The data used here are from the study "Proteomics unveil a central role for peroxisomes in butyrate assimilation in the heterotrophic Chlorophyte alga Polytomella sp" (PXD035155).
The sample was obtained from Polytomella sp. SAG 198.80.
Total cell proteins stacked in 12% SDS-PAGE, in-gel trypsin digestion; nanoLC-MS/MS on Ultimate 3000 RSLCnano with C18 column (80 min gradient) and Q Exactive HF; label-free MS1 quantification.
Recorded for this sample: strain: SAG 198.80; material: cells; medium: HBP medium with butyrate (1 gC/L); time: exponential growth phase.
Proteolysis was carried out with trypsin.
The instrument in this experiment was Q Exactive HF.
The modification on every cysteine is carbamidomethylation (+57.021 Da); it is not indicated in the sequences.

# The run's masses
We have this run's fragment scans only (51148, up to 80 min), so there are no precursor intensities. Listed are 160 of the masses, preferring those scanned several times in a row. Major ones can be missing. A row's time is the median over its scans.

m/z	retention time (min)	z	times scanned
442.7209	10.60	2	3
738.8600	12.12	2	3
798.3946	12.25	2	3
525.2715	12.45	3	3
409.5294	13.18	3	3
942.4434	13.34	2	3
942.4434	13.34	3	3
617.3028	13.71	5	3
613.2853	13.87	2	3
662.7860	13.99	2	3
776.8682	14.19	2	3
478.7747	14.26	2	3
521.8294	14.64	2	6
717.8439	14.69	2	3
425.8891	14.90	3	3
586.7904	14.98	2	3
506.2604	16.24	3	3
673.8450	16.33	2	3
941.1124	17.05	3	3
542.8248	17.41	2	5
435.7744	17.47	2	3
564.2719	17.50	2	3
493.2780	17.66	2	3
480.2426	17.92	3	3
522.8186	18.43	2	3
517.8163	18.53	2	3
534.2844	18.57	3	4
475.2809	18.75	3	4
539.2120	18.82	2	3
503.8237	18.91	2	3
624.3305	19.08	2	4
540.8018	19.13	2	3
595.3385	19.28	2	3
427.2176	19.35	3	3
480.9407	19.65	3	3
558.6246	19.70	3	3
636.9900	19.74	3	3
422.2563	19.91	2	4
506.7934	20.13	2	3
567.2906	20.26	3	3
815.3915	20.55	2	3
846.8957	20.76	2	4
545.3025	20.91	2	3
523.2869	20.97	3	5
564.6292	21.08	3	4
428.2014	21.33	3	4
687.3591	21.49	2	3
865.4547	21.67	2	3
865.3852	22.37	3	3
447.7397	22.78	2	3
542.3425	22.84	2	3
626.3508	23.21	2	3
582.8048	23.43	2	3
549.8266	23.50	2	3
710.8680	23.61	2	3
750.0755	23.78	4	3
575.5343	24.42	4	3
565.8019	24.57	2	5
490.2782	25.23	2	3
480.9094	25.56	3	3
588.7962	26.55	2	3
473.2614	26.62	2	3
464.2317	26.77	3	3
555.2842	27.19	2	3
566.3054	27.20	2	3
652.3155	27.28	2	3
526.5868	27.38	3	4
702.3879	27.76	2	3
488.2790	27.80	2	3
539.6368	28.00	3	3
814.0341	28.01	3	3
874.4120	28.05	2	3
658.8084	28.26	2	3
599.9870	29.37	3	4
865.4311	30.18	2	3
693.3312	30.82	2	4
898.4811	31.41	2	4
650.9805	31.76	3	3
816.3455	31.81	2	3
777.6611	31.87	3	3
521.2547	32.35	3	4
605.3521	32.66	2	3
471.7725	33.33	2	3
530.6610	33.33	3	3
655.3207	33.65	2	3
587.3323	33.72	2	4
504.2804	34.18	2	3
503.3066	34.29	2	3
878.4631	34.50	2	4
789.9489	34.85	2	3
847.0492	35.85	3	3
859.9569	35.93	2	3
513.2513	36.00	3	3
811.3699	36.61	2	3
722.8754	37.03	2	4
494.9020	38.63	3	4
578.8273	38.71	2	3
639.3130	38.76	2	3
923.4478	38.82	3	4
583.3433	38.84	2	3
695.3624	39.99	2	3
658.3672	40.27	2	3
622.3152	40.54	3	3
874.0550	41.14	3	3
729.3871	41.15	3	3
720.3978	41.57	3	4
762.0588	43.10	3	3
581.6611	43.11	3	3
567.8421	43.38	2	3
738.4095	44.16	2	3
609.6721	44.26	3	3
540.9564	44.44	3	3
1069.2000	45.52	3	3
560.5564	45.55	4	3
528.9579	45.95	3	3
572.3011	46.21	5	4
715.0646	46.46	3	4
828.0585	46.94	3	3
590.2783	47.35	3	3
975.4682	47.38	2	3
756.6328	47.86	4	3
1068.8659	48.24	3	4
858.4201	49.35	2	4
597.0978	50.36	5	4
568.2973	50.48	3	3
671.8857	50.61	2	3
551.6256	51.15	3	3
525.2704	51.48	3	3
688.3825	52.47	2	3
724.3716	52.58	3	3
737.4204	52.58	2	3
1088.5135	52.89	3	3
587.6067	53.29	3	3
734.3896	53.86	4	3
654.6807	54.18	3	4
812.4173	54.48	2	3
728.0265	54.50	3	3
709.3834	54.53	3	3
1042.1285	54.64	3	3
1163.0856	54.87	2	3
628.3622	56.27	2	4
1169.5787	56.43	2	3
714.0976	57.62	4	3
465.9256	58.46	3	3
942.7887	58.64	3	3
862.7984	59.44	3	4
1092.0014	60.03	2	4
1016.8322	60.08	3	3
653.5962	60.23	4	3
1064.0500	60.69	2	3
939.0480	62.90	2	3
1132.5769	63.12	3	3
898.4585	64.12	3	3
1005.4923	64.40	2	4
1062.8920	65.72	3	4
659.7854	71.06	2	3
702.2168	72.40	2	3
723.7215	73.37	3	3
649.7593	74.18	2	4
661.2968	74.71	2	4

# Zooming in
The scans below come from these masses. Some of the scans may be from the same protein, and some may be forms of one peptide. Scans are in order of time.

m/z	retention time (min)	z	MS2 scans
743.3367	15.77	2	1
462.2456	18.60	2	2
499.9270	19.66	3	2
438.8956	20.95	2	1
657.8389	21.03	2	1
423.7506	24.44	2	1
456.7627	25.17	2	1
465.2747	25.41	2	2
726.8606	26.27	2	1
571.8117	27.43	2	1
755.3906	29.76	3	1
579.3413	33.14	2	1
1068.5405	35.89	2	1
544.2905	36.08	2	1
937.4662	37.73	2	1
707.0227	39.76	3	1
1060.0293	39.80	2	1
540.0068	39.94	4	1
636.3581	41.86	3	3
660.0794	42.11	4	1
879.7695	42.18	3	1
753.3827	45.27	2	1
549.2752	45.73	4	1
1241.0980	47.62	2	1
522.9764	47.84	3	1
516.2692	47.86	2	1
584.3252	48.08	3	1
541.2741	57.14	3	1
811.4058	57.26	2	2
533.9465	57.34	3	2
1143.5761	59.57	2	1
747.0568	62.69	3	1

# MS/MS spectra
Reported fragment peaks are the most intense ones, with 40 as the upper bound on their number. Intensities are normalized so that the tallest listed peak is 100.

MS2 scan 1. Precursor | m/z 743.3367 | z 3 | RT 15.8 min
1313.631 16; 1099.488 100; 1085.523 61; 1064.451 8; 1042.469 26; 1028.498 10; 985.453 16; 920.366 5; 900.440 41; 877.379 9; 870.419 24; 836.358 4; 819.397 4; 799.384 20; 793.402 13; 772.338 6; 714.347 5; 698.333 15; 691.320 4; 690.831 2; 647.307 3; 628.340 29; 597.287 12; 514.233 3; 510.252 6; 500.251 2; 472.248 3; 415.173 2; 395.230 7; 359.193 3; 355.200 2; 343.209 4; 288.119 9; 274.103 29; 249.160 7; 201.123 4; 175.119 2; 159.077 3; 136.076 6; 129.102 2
Peak identities: none
Possible identities: none found

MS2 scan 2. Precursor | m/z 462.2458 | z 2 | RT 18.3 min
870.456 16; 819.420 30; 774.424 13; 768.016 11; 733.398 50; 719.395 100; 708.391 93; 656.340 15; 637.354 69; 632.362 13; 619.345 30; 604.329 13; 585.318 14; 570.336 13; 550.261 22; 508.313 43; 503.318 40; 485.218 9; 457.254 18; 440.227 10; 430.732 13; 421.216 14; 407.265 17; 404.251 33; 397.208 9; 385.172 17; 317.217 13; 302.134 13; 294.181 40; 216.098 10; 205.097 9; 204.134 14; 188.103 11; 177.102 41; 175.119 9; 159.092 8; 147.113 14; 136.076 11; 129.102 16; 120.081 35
Peak identities: Imm-F = 120.081, y1-H2O = 129.102, y1 = 147.113, a2 = 177.102, y2 = 204.134, b2 = 205.097, y3 = 317.217, y4 = 404.251, y5 = 503.318, y6 = 632.362, y7 = 719.395
Possible identities:
* GFSEVSLGK (confidence 0.99)

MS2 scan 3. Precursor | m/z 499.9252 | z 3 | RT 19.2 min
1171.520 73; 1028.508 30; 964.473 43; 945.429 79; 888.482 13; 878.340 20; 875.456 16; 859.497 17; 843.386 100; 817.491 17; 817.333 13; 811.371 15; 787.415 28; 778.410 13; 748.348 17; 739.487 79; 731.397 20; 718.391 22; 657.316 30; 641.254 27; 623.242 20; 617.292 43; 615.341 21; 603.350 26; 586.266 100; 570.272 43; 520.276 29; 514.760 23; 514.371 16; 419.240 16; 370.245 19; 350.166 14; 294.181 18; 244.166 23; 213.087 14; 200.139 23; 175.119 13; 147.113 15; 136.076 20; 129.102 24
Peak identities: y1-H2O = 129.102, Imm-Y = 136.076, y1 = 147.113, a2 = 200.139, y9++ = 514.760, y10-H2O++ = 570.272, y5 = 657.316, y7 = 843.386, y9 = 1028.508
Possible identities:
* NLIEGKGEYFEAK (confidence 0.90)

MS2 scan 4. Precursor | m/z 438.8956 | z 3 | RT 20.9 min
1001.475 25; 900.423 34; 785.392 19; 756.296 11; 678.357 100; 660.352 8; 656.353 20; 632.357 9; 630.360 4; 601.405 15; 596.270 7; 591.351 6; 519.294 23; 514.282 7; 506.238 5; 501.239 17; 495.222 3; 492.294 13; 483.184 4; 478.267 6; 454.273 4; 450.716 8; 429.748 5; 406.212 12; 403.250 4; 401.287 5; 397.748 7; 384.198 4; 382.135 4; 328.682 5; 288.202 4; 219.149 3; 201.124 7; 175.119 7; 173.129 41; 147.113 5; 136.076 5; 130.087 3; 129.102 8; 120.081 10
Peak identities: y1-H2O = 129.102, y1-NH3 = 130.087, y1 = 147.113, a2 = 173.129, b2 = 201.124, y5++ = 328.682, internal DEH = 382.135, y6-H2O++ = 384.198, y3 = 406.212, y7++ = 450.716, internal TDEH = 483.184, internal DEHL = 495.222, y8++ = 501.239, y4 = 519.294, y5 = 656.353, y6 = 785.392, y7 = 900.423, y8 = 1001.475
Possible identities:
* SILTDEHLCVK (confidence 0.99)

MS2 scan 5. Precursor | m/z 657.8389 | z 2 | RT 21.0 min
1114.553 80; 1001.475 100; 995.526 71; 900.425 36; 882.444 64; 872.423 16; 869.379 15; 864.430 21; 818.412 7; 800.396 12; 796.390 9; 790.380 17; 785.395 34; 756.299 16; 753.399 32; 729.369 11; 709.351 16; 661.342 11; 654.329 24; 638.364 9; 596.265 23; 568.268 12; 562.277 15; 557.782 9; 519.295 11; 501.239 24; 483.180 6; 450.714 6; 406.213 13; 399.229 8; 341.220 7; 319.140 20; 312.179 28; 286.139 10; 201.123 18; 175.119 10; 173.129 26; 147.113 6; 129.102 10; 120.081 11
Same neutral mass as scan 4, in a different charge state and at about the same time. Recurring here: that scan's y1, y3, y4, y6, y7, y7++, y8 and y8++.
Peak identities: y1-H2O = 129.102, y1 = 147.113, a2 = 173.129, b2 = 201.123, y3 = 406.213, y7++ = 450.714, internal TDEH = 483.180, y8++ = 501.239, y4 = 519.295, y9++ = 557.782, y6 = 785.395, b7 = 796.390, y7 = 900.425, y8 = 1001.475, y9 = 1114.553
Possible identities:
* SILTDEHLCVK (confidence 0.99)

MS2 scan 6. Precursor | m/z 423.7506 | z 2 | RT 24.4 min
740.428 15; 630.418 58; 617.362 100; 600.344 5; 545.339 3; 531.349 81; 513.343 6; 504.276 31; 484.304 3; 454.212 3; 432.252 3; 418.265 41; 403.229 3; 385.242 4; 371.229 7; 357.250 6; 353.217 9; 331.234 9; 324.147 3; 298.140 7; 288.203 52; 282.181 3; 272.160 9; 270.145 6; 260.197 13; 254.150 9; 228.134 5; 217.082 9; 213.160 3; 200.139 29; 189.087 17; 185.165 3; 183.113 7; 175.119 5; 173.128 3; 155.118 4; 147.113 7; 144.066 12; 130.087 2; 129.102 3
Peak identities: y1-H2O = 129.102, y1-NH3 = 130.087, y1 = 147.113, internal VL-CO = 185.165, a2 = 189.087, internal VL = 213.160, b2 = 217.082, internal LSA-H2O = 254.150, y2 = 260.197, internal LSA = 272.160, b3-H2O = 298.140, y3 = 331.234, internal VLSA = 371.229, internal LSAL = 385.242, y4 = 418.265, y5-H2O = 513.343, y5 = 531.349, y6 = 630.418
Possible identities:
* DTVLSALK (confidence 0.99)

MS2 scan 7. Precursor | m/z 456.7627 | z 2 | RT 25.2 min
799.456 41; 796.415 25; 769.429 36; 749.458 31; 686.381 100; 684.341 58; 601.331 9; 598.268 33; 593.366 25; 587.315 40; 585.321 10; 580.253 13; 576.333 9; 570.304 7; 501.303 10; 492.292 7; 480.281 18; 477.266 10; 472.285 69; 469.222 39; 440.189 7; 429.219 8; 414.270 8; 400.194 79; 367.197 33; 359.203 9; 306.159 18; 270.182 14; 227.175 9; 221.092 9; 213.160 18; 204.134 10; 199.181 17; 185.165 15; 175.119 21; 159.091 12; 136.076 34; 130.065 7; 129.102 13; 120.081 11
Peak identities: y1-H2O = 129.102, Imm-Y = 136.076, y2 = 204.134, b2 = 221.092, y3 = 367.197, y4 = 480.281, y5-NH3 = 576.333, y5 = 593.366, y7 = 749.458
Possible identities:
* YGVLLYGK (confidence 0.99)

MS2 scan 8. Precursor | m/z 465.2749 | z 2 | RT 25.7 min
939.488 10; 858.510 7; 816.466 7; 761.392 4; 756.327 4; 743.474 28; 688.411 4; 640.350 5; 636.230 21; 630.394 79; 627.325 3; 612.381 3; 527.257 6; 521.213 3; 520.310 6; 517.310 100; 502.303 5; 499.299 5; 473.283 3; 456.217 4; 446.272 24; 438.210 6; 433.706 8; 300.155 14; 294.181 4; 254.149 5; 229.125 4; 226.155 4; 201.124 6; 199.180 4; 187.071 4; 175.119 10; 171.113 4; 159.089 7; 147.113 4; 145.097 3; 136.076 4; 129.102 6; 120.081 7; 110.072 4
Peak identities: internal VA = 171.113, y1 = 175.119, b2 = 187.071, internal TV = 201.124, b3 = 300.155, y4 = 446.272, y5-H2O = 499.299, y5 = 517.310, y6-H2O = 612.381, y6 = 630.394, y7 = 743.474, y8 = 858.510
Possible identities:
* ADLLATVAR (confidence 0.99)

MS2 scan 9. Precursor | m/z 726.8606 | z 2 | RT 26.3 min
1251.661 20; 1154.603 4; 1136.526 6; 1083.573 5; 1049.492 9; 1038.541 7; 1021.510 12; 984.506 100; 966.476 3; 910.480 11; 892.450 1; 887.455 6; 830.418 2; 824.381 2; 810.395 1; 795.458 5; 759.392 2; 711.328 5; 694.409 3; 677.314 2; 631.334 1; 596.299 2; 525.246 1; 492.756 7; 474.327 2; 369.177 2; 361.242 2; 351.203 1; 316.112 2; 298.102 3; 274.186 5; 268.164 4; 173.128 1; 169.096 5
Peak identities: b3-H2O = 298.102, b3 = 316.112, y3 = 361.242, y4 = 474.327, y6 = 694.409, y7 = 795.458, y8 = 910.480, y9-NH3 = 1021.510, y9 = 1038.541
Possible identities:
* EADVQDTGYLTLK (confidence 0.99)

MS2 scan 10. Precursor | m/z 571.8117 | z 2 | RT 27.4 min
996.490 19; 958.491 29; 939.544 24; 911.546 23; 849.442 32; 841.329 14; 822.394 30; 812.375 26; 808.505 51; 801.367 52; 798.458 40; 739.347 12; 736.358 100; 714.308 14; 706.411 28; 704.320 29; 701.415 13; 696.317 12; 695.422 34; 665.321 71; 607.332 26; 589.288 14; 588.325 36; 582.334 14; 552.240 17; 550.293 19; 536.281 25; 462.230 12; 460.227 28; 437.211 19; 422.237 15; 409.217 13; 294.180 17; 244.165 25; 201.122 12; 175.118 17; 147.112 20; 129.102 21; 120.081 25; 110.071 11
Peak identities: Imm-H = 110.071, Imm-F = 120.081, y1-H2O = 129.102, y1 = 147.112, y2 = 294.180, a4 = 409.217, y7++ = 422.237, b4 = 437.211, b5 = 536.281, b6 = 665.321, y6 = 706.411, b7 = 736.358, b8 = 849.442, y8 = 958.491
Possible identities:
* ALDHVEALFK (confidence 0.99)

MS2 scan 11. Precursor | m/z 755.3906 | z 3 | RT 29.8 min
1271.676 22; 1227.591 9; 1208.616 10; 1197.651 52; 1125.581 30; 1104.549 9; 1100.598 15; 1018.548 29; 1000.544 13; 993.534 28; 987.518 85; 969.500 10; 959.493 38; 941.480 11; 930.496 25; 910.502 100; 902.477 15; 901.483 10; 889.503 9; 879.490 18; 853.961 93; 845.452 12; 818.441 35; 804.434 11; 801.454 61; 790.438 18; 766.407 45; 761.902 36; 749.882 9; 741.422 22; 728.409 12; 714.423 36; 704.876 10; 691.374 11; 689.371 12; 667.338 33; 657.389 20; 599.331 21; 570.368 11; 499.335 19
Peak identities: y6 = 667.338, b7 = 728.409, b15++ = 749.882, y7 = 766.407, y8 = 879.490, b9 = 902.477, b10-H2O = 941.480, b10 = 959.493, y9 = 993.534, y11 = 1208.616
Possible identities:
* KVVCGLASSGPSQNLVSTFANK (confidence 0.90)

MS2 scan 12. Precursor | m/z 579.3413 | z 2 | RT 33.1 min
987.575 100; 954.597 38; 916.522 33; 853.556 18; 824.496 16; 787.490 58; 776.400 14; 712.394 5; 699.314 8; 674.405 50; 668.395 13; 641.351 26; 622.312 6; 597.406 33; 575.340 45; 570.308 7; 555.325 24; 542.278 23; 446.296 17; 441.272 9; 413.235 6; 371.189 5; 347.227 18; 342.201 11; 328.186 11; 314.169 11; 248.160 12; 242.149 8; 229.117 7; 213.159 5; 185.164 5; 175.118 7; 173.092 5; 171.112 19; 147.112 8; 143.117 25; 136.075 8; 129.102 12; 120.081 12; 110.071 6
Peak identities: y1-H2O = 129.102, a2 = 143.117, y1 = 147.112, b2 = 171.112, internal LV-CO = 185.164, internal LV = 213.159, internal VE = 229.117, b3 = 242.149, y2 = 248.160, internal AEL = 314.169, internal VEV = 328.186, internal ELV = 342.201, y3 = 347.227, b4 = 371.189, internal VAEL = 413.235, internal LVEV = 441.272, y4 = 446.296, y5 = 575.340, y6 = 674.405, y7 = 787.490, y9 = 987.575
Possible identities:
* AVAELVEVVTK (confidence 0.99)

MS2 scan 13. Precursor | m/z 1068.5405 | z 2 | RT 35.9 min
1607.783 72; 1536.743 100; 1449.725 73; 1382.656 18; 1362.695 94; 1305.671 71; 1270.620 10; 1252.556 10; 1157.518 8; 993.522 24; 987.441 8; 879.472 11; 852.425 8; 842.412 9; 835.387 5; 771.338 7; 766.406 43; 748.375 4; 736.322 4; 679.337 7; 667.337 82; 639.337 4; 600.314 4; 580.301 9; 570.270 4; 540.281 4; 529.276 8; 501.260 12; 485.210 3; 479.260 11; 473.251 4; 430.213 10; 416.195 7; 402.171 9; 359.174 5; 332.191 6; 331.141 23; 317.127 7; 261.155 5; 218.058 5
Relative to scan 11, this peptide measures about 128.08 Da lighter. Recurring here: scan 11's y6, y7 and y9. Shifted by that mass: that scan's b7 to 600.314 (b6 here).
Peak identities: internal CG = 218.058, y2 = 261.155, internal VCG = 317.127, internal CGL = 331.141, y3 = 332.191, b3 = 359.174, b4 = 416.195, y4 = 479.260, b5 = 529.276, y5 = 580.301, b6 = 600.314, y6 = 667.337, y7 = 766.406, y17-NH3++ = 852.425, y9 = 993.522, y12 = 1305.671, y13 = 1362.695, y14 = 1449.725, y15 = 1536.743, y16 = 1607.783
Possible identities:
* VVCGLASSGPSQNLVSTFANK (confidence 0.99)

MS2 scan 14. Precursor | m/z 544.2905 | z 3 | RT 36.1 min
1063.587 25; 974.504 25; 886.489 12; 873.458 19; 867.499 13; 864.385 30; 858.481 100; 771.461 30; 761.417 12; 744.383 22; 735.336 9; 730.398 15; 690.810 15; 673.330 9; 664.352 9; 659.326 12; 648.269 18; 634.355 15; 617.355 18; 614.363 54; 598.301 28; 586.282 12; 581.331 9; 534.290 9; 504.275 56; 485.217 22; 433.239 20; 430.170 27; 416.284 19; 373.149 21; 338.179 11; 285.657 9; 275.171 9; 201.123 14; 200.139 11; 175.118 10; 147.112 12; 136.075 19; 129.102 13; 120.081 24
Peak identities: Imm-F = 120.081, y1-H2O = 129.102, y1 = 147.112, b2 = 201.123, b3 = 338.179, y4 = 416.284, b4 = 485.217, b5 = 598.301, y8 = 771.461, y9 = 886.489
Possible identities:
* SLHM(+15.99)LFDGGQLGLVK (confidence 0.99)

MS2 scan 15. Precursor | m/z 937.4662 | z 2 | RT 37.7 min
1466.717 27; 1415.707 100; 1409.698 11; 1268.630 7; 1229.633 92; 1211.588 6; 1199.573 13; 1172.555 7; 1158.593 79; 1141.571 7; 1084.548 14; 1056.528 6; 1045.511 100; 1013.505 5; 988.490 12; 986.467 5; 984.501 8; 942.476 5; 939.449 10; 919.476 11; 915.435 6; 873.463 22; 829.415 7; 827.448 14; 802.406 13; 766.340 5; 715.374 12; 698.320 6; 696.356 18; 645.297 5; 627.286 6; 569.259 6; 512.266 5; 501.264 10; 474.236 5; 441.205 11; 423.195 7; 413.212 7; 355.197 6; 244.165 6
Peak identities: y2 = 244.165, y3-NH3 = 355.197, b6-H2O = 441.205, y4 = 501.264, b7-H2O = 627.286, b7 = 645.297, b8-H2O = 698.320, b9 = 829.415, y8 = 873.463, y9 = 988.490, y10 = 1045.511, y11-NH3 = 1141.571, y11 = 1158.593, y12 = 1229.633, y13 = 1415.707
Possible identities:
* GSGGSIWALGDASTIEQPK (confidence 0.90)

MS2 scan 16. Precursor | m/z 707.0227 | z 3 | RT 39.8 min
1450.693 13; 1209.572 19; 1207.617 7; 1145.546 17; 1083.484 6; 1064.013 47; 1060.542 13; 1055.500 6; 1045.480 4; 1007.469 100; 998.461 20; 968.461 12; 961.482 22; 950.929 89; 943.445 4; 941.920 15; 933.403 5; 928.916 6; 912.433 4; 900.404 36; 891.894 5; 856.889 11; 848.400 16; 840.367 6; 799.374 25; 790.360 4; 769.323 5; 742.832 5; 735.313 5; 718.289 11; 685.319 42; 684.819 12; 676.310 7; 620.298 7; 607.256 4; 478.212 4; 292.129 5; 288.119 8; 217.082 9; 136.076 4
Peak identities: y5 = 478.212, y6 = 607.256, y7-NH3 = 718.289, y7 = 735.313, y8 = 848.400, b10 = 912.433, y9 = 961.482, y10 = 1060.542, y11 = 1207.617, y14 = 1450.693
Possible identities:
* VAAENALGGEFVLIQEGAHGH (confidence 0.90)

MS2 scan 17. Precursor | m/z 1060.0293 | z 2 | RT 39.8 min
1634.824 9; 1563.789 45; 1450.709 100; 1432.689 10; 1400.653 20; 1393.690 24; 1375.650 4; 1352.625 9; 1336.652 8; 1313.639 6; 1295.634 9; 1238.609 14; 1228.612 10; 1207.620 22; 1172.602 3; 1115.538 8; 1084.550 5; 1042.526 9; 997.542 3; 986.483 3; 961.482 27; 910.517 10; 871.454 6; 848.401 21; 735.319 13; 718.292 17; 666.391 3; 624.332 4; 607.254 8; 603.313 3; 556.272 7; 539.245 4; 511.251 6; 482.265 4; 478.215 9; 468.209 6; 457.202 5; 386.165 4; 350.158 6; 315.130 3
Same neutral mass as scan 16, at another charge and at about the same time. Recurring here: that scan's y5, y6, y7, y8, y9, y11 and y14.
Peak identities: internal AEN = 315.130, y3 = 350.158, internal AAEN = 386.165, b5-NH3 = 468.209, y5 = 478.215, b6-NH3 = 539.245, b6 = 556.272, y6 = 607.254, y7-NH3 = 718.292, y7 = 735.319, y8 = 848.401, y9 = 961.482, y11 = 1207.620, y12 = 1336.652, y13 = 1393.690, y14-H2O = 1432.689, y14 = 1450.709, y15 = 1563.789, y16 = 1634.824
Possible identities:
* VAAENALGGEFVLIQEGAHGH (confidence 0.99)

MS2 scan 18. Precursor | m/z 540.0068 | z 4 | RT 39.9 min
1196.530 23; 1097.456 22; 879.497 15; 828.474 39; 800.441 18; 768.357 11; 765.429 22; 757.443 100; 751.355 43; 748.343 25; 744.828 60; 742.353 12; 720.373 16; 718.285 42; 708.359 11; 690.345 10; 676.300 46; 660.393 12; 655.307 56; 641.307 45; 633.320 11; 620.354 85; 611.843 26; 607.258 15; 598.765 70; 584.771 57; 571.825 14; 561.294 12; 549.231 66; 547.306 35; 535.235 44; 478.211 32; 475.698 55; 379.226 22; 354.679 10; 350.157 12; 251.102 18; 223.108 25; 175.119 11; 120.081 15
Peak identities: Imm-F = 120.081, y3 = 350.157, y5 = 478.211, y6 = 607.258, b8-H2O = 708.359, y7-NH3 = 718.285, y14++ = 744.828, b11 = 1097.456, b12 = 1196.530
Possible identities:
* VAAENALGGEFVLIQEGAHGH with a calcium ion in place of two protons (+37.947 Da); the site is not settled (confidence 0.40)

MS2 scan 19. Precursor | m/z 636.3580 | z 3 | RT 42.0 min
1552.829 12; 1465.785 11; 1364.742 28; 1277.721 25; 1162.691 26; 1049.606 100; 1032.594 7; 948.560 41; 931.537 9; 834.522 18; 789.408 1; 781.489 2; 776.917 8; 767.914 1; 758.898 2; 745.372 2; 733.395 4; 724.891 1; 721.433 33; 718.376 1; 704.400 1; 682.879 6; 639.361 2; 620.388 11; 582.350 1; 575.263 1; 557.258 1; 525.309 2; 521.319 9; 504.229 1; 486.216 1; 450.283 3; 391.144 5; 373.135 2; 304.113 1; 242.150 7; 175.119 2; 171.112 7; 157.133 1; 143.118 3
Peak identities: a2 = 143.118, b2 = 171.112, y1 = 175.119, b3 = 242.150, internal TSD = 304.113, internal STSD = 391.144, y3 = 450.283, y4 = 521.319, y9++ = 525.309, y5 = 620.388, y11++ = 639.361, y12++ = 682.879, y6-NH3 = 704.400, y6 = 721.433, y13-NH3++ = 724.891, y13++ = 733.395, b8 = 745.372, y14-H2O++ = 767.914, y14++ = 776.917, y7 = 834.522, y8-NH3 = 931.537, y8 = 948.560, y9 = 1049.606, y10 = 1162.691, y11 = 1277.721, y12 = 1364.742, y13 = 1465.785, y14 = 1552.829
Possible identities:
* VAALSTSDITNLTVAFKR (confidence 0.99)

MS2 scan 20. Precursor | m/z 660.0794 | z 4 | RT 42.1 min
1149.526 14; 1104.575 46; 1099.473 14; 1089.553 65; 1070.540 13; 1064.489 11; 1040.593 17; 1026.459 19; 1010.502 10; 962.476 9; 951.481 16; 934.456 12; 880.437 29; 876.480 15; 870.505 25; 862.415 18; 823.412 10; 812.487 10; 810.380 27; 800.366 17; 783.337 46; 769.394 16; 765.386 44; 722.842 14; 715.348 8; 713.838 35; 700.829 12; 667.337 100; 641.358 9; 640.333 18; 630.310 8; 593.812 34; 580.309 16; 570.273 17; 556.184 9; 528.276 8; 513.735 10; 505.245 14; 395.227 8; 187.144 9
Peak identities: y3 = 395.227, b4 = 505.245, b8++ = 513.735, b9++ = 570.273, y5 = 580.309, y6 = 667.337, b12-H2O++ = 713.838, b12++ = 722.842, b6 = 783.337, y8 = 880.437, y9-NH3 = 934.456, y9 = 951.481, b8 = 1026.459
Possible identities:
* RANYYDKDLFTGIEANVSANFTK (confidence 0.90)

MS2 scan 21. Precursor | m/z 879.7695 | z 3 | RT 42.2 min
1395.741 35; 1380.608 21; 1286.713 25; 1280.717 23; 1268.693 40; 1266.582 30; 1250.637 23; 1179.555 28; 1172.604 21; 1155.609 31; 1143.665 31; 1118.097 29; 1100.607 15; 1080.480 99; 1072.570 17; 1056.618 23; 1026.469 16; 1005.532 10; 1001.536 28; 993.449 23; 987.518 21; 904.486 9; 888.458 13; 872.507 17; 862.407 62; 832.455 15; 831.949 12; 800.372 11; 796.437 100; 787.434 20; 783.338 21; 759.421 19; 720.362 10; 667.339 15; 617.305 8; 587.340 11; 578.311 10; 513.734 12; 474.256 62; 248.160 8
Same neutral mass as scan 20, in a different charge state and at about the same time. Recurring here: scan 20's b6, b8, b8++ and y6.
Peak identities: y2 = 248.160, b8++ = 513.734, y12-NH3++ = 617.305, y6 = 667.339, b6 = 783.338, b8 = 1026.469, y12 = 1250.637
Possible identities:
* RANYYDKDLFTGIEANVSANFTK (confidence 0.60)

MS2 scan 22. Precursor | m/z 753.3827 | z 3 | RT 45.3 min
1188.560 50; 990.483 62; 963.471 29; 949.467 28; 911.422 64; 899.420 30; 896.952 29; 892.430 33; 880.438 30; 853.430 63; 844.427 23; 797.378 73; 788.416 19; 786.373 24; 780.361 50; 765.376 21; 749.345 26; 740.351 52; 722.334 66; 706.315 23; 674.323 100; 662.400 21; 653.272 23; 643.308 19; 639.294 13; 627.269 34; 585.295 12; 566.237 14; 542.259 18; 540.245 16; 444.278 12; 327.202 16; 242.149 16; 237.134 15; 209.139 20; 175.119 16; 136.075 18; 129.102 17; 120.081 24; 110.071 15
Peak identities: Imm-H = 110.071, Imm-Y = 136.075, y1 = 175.119, a2 = 209.139, b2 = 237.134, internal VNI = 327.202, y4 = 540.245, y5 = 627.269, b6 = 662.400, y11-H2O++ = 674.323, y6-H2O = 722.334, y6 = 740.351, y13-CH4SO++ = 765.376, y13++ = 797.378, y7 = 853.430, y8 = 990.483, y10-CH4SO = 1188.560
Possible identities:
* HVNIVVVELM(+15.99)DHLLSSYDR with an M+3 precursor (confidence 0.55)
* HVN(+0.98)IVVVELM(+15.99)DHLLSSYDR with an M+2 precursor (confidence 0.35)
Either deamidation, or the instrument picked a heavier isotope.

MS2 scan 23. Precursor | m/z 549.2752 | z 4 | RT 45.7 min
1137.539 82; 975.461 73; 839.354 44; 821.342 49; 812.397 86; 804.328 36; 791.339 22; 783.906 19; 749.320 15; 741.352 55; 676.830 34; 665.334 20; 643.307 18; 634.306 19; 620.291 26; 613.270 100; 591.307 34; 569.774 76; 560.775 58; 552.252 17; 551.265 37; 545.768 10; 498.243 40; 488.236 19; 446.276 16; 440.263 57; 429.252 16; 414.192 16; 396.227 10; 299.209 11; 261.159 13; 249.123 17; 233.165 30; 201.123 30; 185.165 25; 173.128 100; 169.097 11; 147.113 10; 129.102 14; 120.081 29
Peak identities: y8++ = 488.236, y4 = 498.243, y9++ = 569.774, y5 = 613.270, y10++ = 620.291, y11++ = 676.830, y6 = 741.352, y13++ = 783.906, y7 = 812.397, y8 = 975.461
Possible identities:
* AGADELATLLTYYAKN(+0.98)GHER (confidence 0.90)

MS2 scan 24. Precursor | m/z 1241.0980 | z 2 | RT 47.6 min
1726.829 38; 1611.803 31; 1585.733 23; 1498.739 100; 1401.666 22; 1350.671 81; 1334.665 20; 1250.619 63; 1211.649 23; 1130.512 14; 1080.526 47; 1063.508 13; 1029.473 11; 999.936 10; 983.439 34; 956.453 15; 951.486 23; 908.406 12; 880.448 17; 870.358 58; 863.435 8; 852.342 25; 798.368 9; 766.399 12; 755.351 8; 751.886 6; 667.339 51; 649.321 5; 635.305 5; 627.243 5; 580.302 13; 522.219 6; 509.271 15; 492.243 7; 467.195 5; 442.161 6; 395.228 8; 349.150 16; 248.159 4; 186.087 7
Relative to scan 20, the neutral mass is about 156.11 Da lighter. Shared peaks include scan 20's y3, y5, y6, y8 and y9. Shifted by that mass: that scan's b6 to 627.243 (b5 here), b8 to 870.358 (b7 here).
Peak identities: b2 = 186.087, y2 = 248.159, b3 = 349.150, y3 = 395.228, internal YYD = 442.161, y4-NH3 = 492.243, y4 = 509.271, internal YDKD = 522.219, y5 = 580.302, b5 = 627.243, y6-H2O = 649.321, y6 = 667.339, y7 = 766.399, b7-H2O = 852.342, y8-NH3 = 863.435, b7 = 870.358, y8 = 880.448, y9 = 951.486, b8 = 983.439, y10-NH3 = 1063.508, y10 = 1080.526, b9 = 1130.512, y12 = 1250.619, y13-NH3 = 1334.665, b12 = 1401.666, y14 = 1498.739
Possible identities:
* ANYYDKDLFTGIEANVSANFTK (confidence 0.99)

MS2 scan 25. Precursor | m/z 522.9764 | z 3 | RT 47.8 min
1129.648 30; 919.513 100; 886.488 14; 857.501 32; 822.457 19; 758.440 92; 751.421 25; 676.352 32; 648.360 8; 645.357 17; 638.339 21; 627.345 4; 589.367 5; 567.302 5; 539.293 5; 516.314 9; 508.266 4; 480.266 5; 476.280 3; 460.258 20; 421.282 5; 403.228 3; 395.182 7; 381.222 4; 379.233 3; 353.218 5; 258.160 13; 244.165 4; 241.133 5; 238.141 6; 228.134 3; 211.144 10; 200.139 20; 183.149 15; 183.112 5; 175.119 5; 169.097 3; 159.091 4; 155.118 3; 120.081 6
Peak identities: Imm-W = 159.091, internal PA = 169.097, internal LP-CO = 183.149, a2 = 200.139, internal LP = 211.144, b2 = 228.134, y2 = 244.165, internal PAIA = 353.218, internal PLPA = 379.233, y3 = 381.222, internal AWH = 395.182, internal LPLP = 421.282, y8++ = 460.258, internal IAWH = 508.266, internal PAIAW = 539.293, y4 = 567.302, internal PLPLPA = 589.367, y5 = 638.339, internal PAIAWH = 676.352, y6 = 751.421, y7 = 822.457, y8 = 919.513, y10 = 1129.648
Possible identities:
* NLPLPLPAIAWHPK (confidence 0.99)

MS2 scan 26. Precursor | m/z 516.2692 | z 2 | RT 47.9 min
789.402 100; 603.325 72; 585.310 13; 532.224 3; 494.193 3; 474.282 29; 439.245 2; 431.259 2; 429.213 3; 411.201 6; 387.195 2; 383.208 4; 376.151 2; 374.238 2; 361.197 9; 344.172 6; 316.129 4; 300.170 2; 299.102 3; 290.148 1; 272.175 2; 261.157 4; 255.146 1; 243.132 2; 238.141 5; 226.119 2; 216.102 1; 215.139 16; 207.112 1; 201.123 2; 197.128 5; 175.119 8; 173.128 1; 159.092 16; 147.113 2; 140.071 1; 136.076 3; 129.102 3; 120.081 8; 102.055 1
Peak identities: a1 = 102.055, Imm-W = 159.092, y1 = 175.119, a2 = 215.139, b2 = 243.132, internal LW-CO = 272.175, internal LW = 300.170, internal WE = 316.129, y2-NH3 = 344.172, y2 = 361.197, b3-H2O = 411.201, b3 = 429.213, y3 = 474.282, y4-H2O = 585.310, y4 = 603.325, y5 = 789.402
Possible identities:
* ELWELWR (confidence 0.99)

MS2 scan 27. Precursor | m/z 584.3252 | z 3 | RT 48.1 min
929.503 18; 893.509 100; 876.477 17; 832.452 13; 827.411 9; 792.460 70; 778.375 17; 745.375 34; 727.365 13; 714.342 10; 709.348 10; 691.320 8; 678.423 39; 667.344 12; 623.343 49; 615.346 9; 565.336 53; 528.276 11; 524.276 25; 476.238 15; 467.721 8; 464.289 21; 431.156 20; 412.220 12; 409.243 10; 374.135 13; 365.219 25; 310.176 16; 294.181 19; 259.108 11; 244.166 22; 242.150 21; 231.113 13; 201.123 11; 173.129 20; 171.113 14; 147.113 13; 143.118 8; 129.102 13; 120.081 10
Compared with scan 19, this peptide measures about 156.10 Da lighter. Recurring here: scan 19's b2, b3 and b8. Moved by the same mass: that scan's y3 to 294.181 (y2 here), y4 to 365.219 (y3 here), y5 to 464.289 (y4 here), y6 to 565.336 (y5 here), y7 to 678.423 (y6 here).
Peak identities: Imm-F = 120.081, y1-H2O = 129.102, a2 = 143.118, y1 = 147.113, b2 = 171.113, internal LS-CO = 173.129, internal LS = 201.123, b3 = 242.150, y2 = 294.181, y3 = 365.219, y4 = 464.289, y5 = 565.336, y6 = 678.423, b8-H2O = 727.365, b8 = 745.375, y7 = 792.460, y8-NH3 = 876.477, y8 = 893.509
Possible identities:
* VAALSTSDITNLTVAFK (confidence 0.99)

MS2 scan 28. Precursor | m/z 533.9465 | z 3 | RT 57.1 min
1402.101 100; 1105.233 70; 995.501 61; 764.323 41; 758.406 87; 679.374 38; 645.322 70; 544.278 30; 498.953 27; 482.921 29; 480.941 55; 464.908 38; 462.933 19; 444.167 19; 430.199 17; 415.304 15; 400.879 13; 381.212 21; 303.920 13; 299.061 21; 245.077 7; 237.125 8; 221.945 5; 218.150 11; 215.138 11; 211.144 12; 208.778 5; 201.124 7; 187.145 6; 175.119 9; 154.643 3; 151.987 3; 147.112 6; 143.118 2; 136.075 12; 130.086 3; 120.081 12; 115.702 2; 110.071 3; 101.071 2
Peak identities: a2 = 101.071, y1-NH3 = 130.086, Imm-Y = 136.075, y1 = 147.112, y2-NH3 = 201.124, y2 = 218.150, y3 = 381.212, b5 = 444.167, y4 = 544.278, y5 = 645.322, y6 = 758.406
Possible identities:
* AGADELATLLTYYAK (confidence 0.99)

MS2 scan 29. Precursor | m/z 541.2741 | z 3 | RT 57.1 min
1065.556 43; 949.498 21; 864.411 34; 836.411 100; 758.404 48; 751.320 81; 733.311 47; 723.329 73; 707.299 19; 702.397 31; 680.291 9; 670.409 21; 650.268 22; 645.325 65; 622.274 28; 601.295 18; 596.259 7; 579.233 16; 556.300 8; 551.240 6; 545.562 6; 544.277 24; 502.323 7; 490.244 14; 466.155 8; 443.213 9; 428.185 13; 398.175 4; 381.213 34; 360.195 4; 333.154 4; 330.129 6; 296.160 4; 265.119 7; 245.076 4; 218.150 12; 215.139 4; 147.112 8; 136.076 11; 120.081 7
Compared with scan 28, this peptide measures about 21.98 Da heavier. The peaks in common include scan 28's y1, y2, y3, y4, y5 and y6. Shifted by that mass: that scan's b5 to 466.155.
Peak identities: Imm-Y = 136.076, y1 = 147.112, internal TL = 215.139, y2 = 218.150, internal TY = 265.119, y3 = 381.213, b5 = 466.155, y4 = 544.277, a6 = 551.240, b6 = 579.233, y5 = 645.325, b7 = 650.268, a8 = 723.329, b8-H2O = 733.311, b8 = 751.320, y6 = 758.404, a9 = 836.411, b9 = 864.411
Possible identities:
* AGADELATLLTYYAK + a sodium ion in place of a proton (+21.982 Da) (site open) (confidence 0.90)

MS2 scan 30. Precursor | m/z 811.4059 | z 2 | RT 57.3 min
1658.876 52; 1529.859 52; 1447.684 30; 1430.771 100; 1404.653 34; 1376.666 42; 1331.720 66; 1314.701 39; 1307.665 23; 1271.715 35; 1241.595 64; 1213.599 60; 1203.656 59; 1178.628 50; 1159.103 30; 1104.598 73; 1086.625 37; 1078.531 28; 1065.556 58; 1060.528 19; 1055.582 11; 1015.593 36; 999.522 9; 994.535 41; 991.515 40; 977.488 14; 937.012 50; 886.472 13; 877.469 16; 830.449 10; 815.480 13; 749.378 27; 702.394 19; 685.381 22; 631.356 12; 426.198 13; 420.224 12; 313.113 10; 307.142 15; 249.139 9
Peak identities: none
Possible identities: unassigned

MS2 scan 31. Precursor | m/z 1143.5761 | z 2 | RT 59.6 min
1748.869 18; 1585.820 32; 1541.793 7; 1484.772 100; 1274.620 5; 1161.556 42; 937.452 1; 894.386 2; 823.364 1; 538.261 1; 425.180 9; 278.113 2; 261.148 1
Peak identities: b2 = 278.113, b3 = 425.180, b4 = 538.261, y7 = 823.364, y8 = 894.386, y11 = 1161.556, y12 = 1274.620, y14 = 1484.772, y15 = 1585.820, y16 = 1748.869
Possible identities:
* NYFLYTPLLPAVATGTMEER (confidence 0.90)

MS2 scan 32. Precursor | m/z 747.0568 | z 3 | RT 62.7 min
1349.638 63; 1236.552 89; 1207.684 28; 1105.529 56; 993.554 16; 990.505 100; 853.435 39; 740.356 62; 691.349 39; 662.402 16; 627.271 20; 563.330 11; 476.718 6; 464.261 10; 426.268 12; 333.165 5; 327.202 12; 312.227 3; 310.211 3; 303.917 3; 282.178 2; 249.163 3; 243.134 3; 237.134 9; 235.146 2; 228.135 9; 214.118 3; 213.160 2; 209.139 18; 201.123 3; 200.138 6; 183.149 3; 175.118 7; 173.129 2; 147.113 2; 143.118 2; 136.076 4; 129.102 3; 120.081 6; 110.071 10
Peak identities: Imm-H = 110.071, Imm-Y = 136.076, internal LS-CO = 173.129, y1 = 175.118, internal NI-CO = 200.138, internal LS = 201.123, a2 = 209.139, internal IV = 213.160, internal VN = 214.118, internal NI = 228.135, b2 = 237.134, internal EL = 243.134, internal IVV = 312.227, internal VNI = 327.202, b3-H2O = 333.165, internal VNIV = 426.268, b4 = 464.261, b5 = 563.330, y5 = 627.271, b6 = 662.402, y6 = 740.356, y7 = 853.435, y8 = 990.505, y9 = 1105.529, y10 = 1236.552, y11 = 1349.638
Possible identities:
* HVNIVVVELMDHLLSSYDR (confidence 0.99)

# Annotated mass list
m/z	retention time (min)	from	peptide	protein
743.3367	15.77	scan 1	unknown	-
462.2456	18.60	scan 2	GFSEVSLGK	Uncharacterized protein (A0A7S0UQX3)
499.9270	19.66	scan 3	NLIEGKGEYFEAK	NADH:ubiquinone reductase (non-electrogenic) (A0A7S0YPJ5)
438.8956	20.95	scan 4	SILTDEHLCVK	NADH:ubiquinone reductase (non-electrogenic) (A0A7S0YPJ5)
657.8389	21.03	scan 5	SILTDEHLCVK	NADH:ubiquinone reductase (non-electrogenic) (A0A7S0YPJ5)
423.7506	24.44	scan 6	DTVLSALK	Uncharacterized protein (A0A7S0UQX3)
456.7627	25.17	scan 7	YGVLLYGK	Large ribosomal subunit protein uL15/eL18 domain-containing protein (A0A7S0VE23)
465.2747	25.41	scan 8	ADLLATVAR	Uncharacterized protein (A0A7S0UQX3)
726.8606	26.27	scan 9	EADVQDTGYLTLK	NADH:ubiquinone reductase (non-electrogenic) (A0A7S0YPJ5)
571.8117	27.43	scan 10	ALDHVEALFK	NADH:ubiquinone reductase (non-electrogenic) (A0A7S0YPJ5)
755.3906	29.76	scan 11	KVVCGLASSGPSQNLVSTFANK	Uncharacterized protein (A0A7S0UQX3)
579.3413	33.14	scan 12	AVAELVEVVTK	NADH:ubiquinone reductase (non-electrogenic) (A0A7S0YPJ5)
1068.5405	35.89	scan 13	VVCGLASSGPSQNLVSTFANK	Uncharacterized protein (A0A7S0UQX3)
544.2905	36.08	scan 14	SLHM(+15.99)LFDGGQLGLVK	Large ribosomal subunit protein uL15/eL18 domain-containing protein (A0A7S0VE23)
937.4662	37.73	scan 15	GSGGSIWALGDASTIEQPK	NADH:ubiquinone reductase (non-electrogenic) (A0A7S0YPJ5)
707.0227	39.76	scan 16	VAAENALGGEFVLIQEGAHGH	Uncharacterized protein (A0A7S0UQX3)
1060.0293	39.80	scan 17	VAAENALGGEFVLIQEGAHGH	Uncharacterized protein (A0A7S0UQX3)
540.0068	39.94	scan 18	VAAENALGGEFVLIQEGAHGH and a calcium ion in place of two protons (+37.947 Da), position not fixed by the fragments (only a guess)	Uncharacterized protein (A0A7S0UQX3), if the peptide is right
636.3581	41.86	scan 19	VAALSTSDITNLTVAFKR	Uncharacterized protein (A0A7S0UQX3)
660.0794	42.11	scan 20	RANYYDKDLFTGIEANVSANFTK	Uncharacterized protein (A0A7S0UQX3)
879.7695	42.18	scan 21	RANYYDKDLFTGIEANVSANFTK (uncertain)	Uncharacterized protein (A0A7S0UQX3), if the peptide is right
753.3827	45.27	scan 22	HVNIVVVELM(+15.99)DHLLSSYDR with an M+3 precursor (uncertain)	NADH:ubiquinone reductase (non-electrogenic) (A0A7S0YPJ5)
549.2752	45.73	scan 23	AGADELATLLTYYAKN(+0.98)GHER	Uncharacterized protein (A0A7S0UQX3)
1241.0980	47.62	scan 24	ANYYDKDLFTGIEANVSANFTK	Uncharacterized protein (A0A7S0UQX3)
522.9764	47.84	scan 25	NLPLPLPAIAWHPK	Large ribosomal subunit protein uL15/eL18 domain-containing protein (A0A7S0VE23)
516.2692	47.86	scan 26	ELWELWR	NIPSNAP domain-containing protein (A0A6U0WDE2)
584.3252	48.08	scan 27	VAALSTSDITNLTVAFK	Uncharacterized protein (A0A7S0UQX3)
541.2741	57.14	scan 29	AGADELATLLTYYAK plus a sodium ion in place of a proton (+21.982 Da), site not determined	Uncharacterized protein (A0A7S0UQX3)
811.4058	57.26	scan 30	unknown	-
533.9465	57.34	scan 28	AGADELATLLTYYAK	Uncharacterized protein (A0A7S0UQX3)
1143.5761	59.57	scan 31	NYFLYTPLLPAVATGTMEER	NADH:ubiquinone reductase (non-electrogenic) (A0A7S0YPJ5)
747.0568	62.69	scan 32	HVNIVVVELMDHLLSSYDR	NADH:ubiquinone reductase (non-electrogenic) (A0A7S0YPJ5)

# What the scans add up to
- Scans 2, 6, 8, 11, 13, 16, 17, 19, 20, 23, 24, 27, 28 and 29: 12 peptides of Uncharacterized protein (PPAR00522_LOCUS3193, A0A7S0UQX3, Polytomella parva). These scans cover residues 67-88, 132-171, 214-251, 259-266 and 305-325 of its 325 residues. Scans 18 and 21 may belong here too.
- Scans 3, 4, 5, 9, 10, 12, 15, 22, 31 and 32: 8 peptides of NADH:ubiquinone reductase (non-electrogenic) (PPAR00522_LOCUS18715, A0A7S0YPJ5, Polytomella parva). These scans cover residues 63-73, 128-147, 155-167, 293-311 and 386-438 of its 610 residues.
- Scans 7, 14 and 25: 3 peptides of Large ribosomal subunit protein uL15/eL18 domain-containing protein (PPAR00522_LOCUS15275, A0A7S0VE23, Polytomella parva). These scans cover residues 107-121, 174-181 and 233-246 of its 262 residues.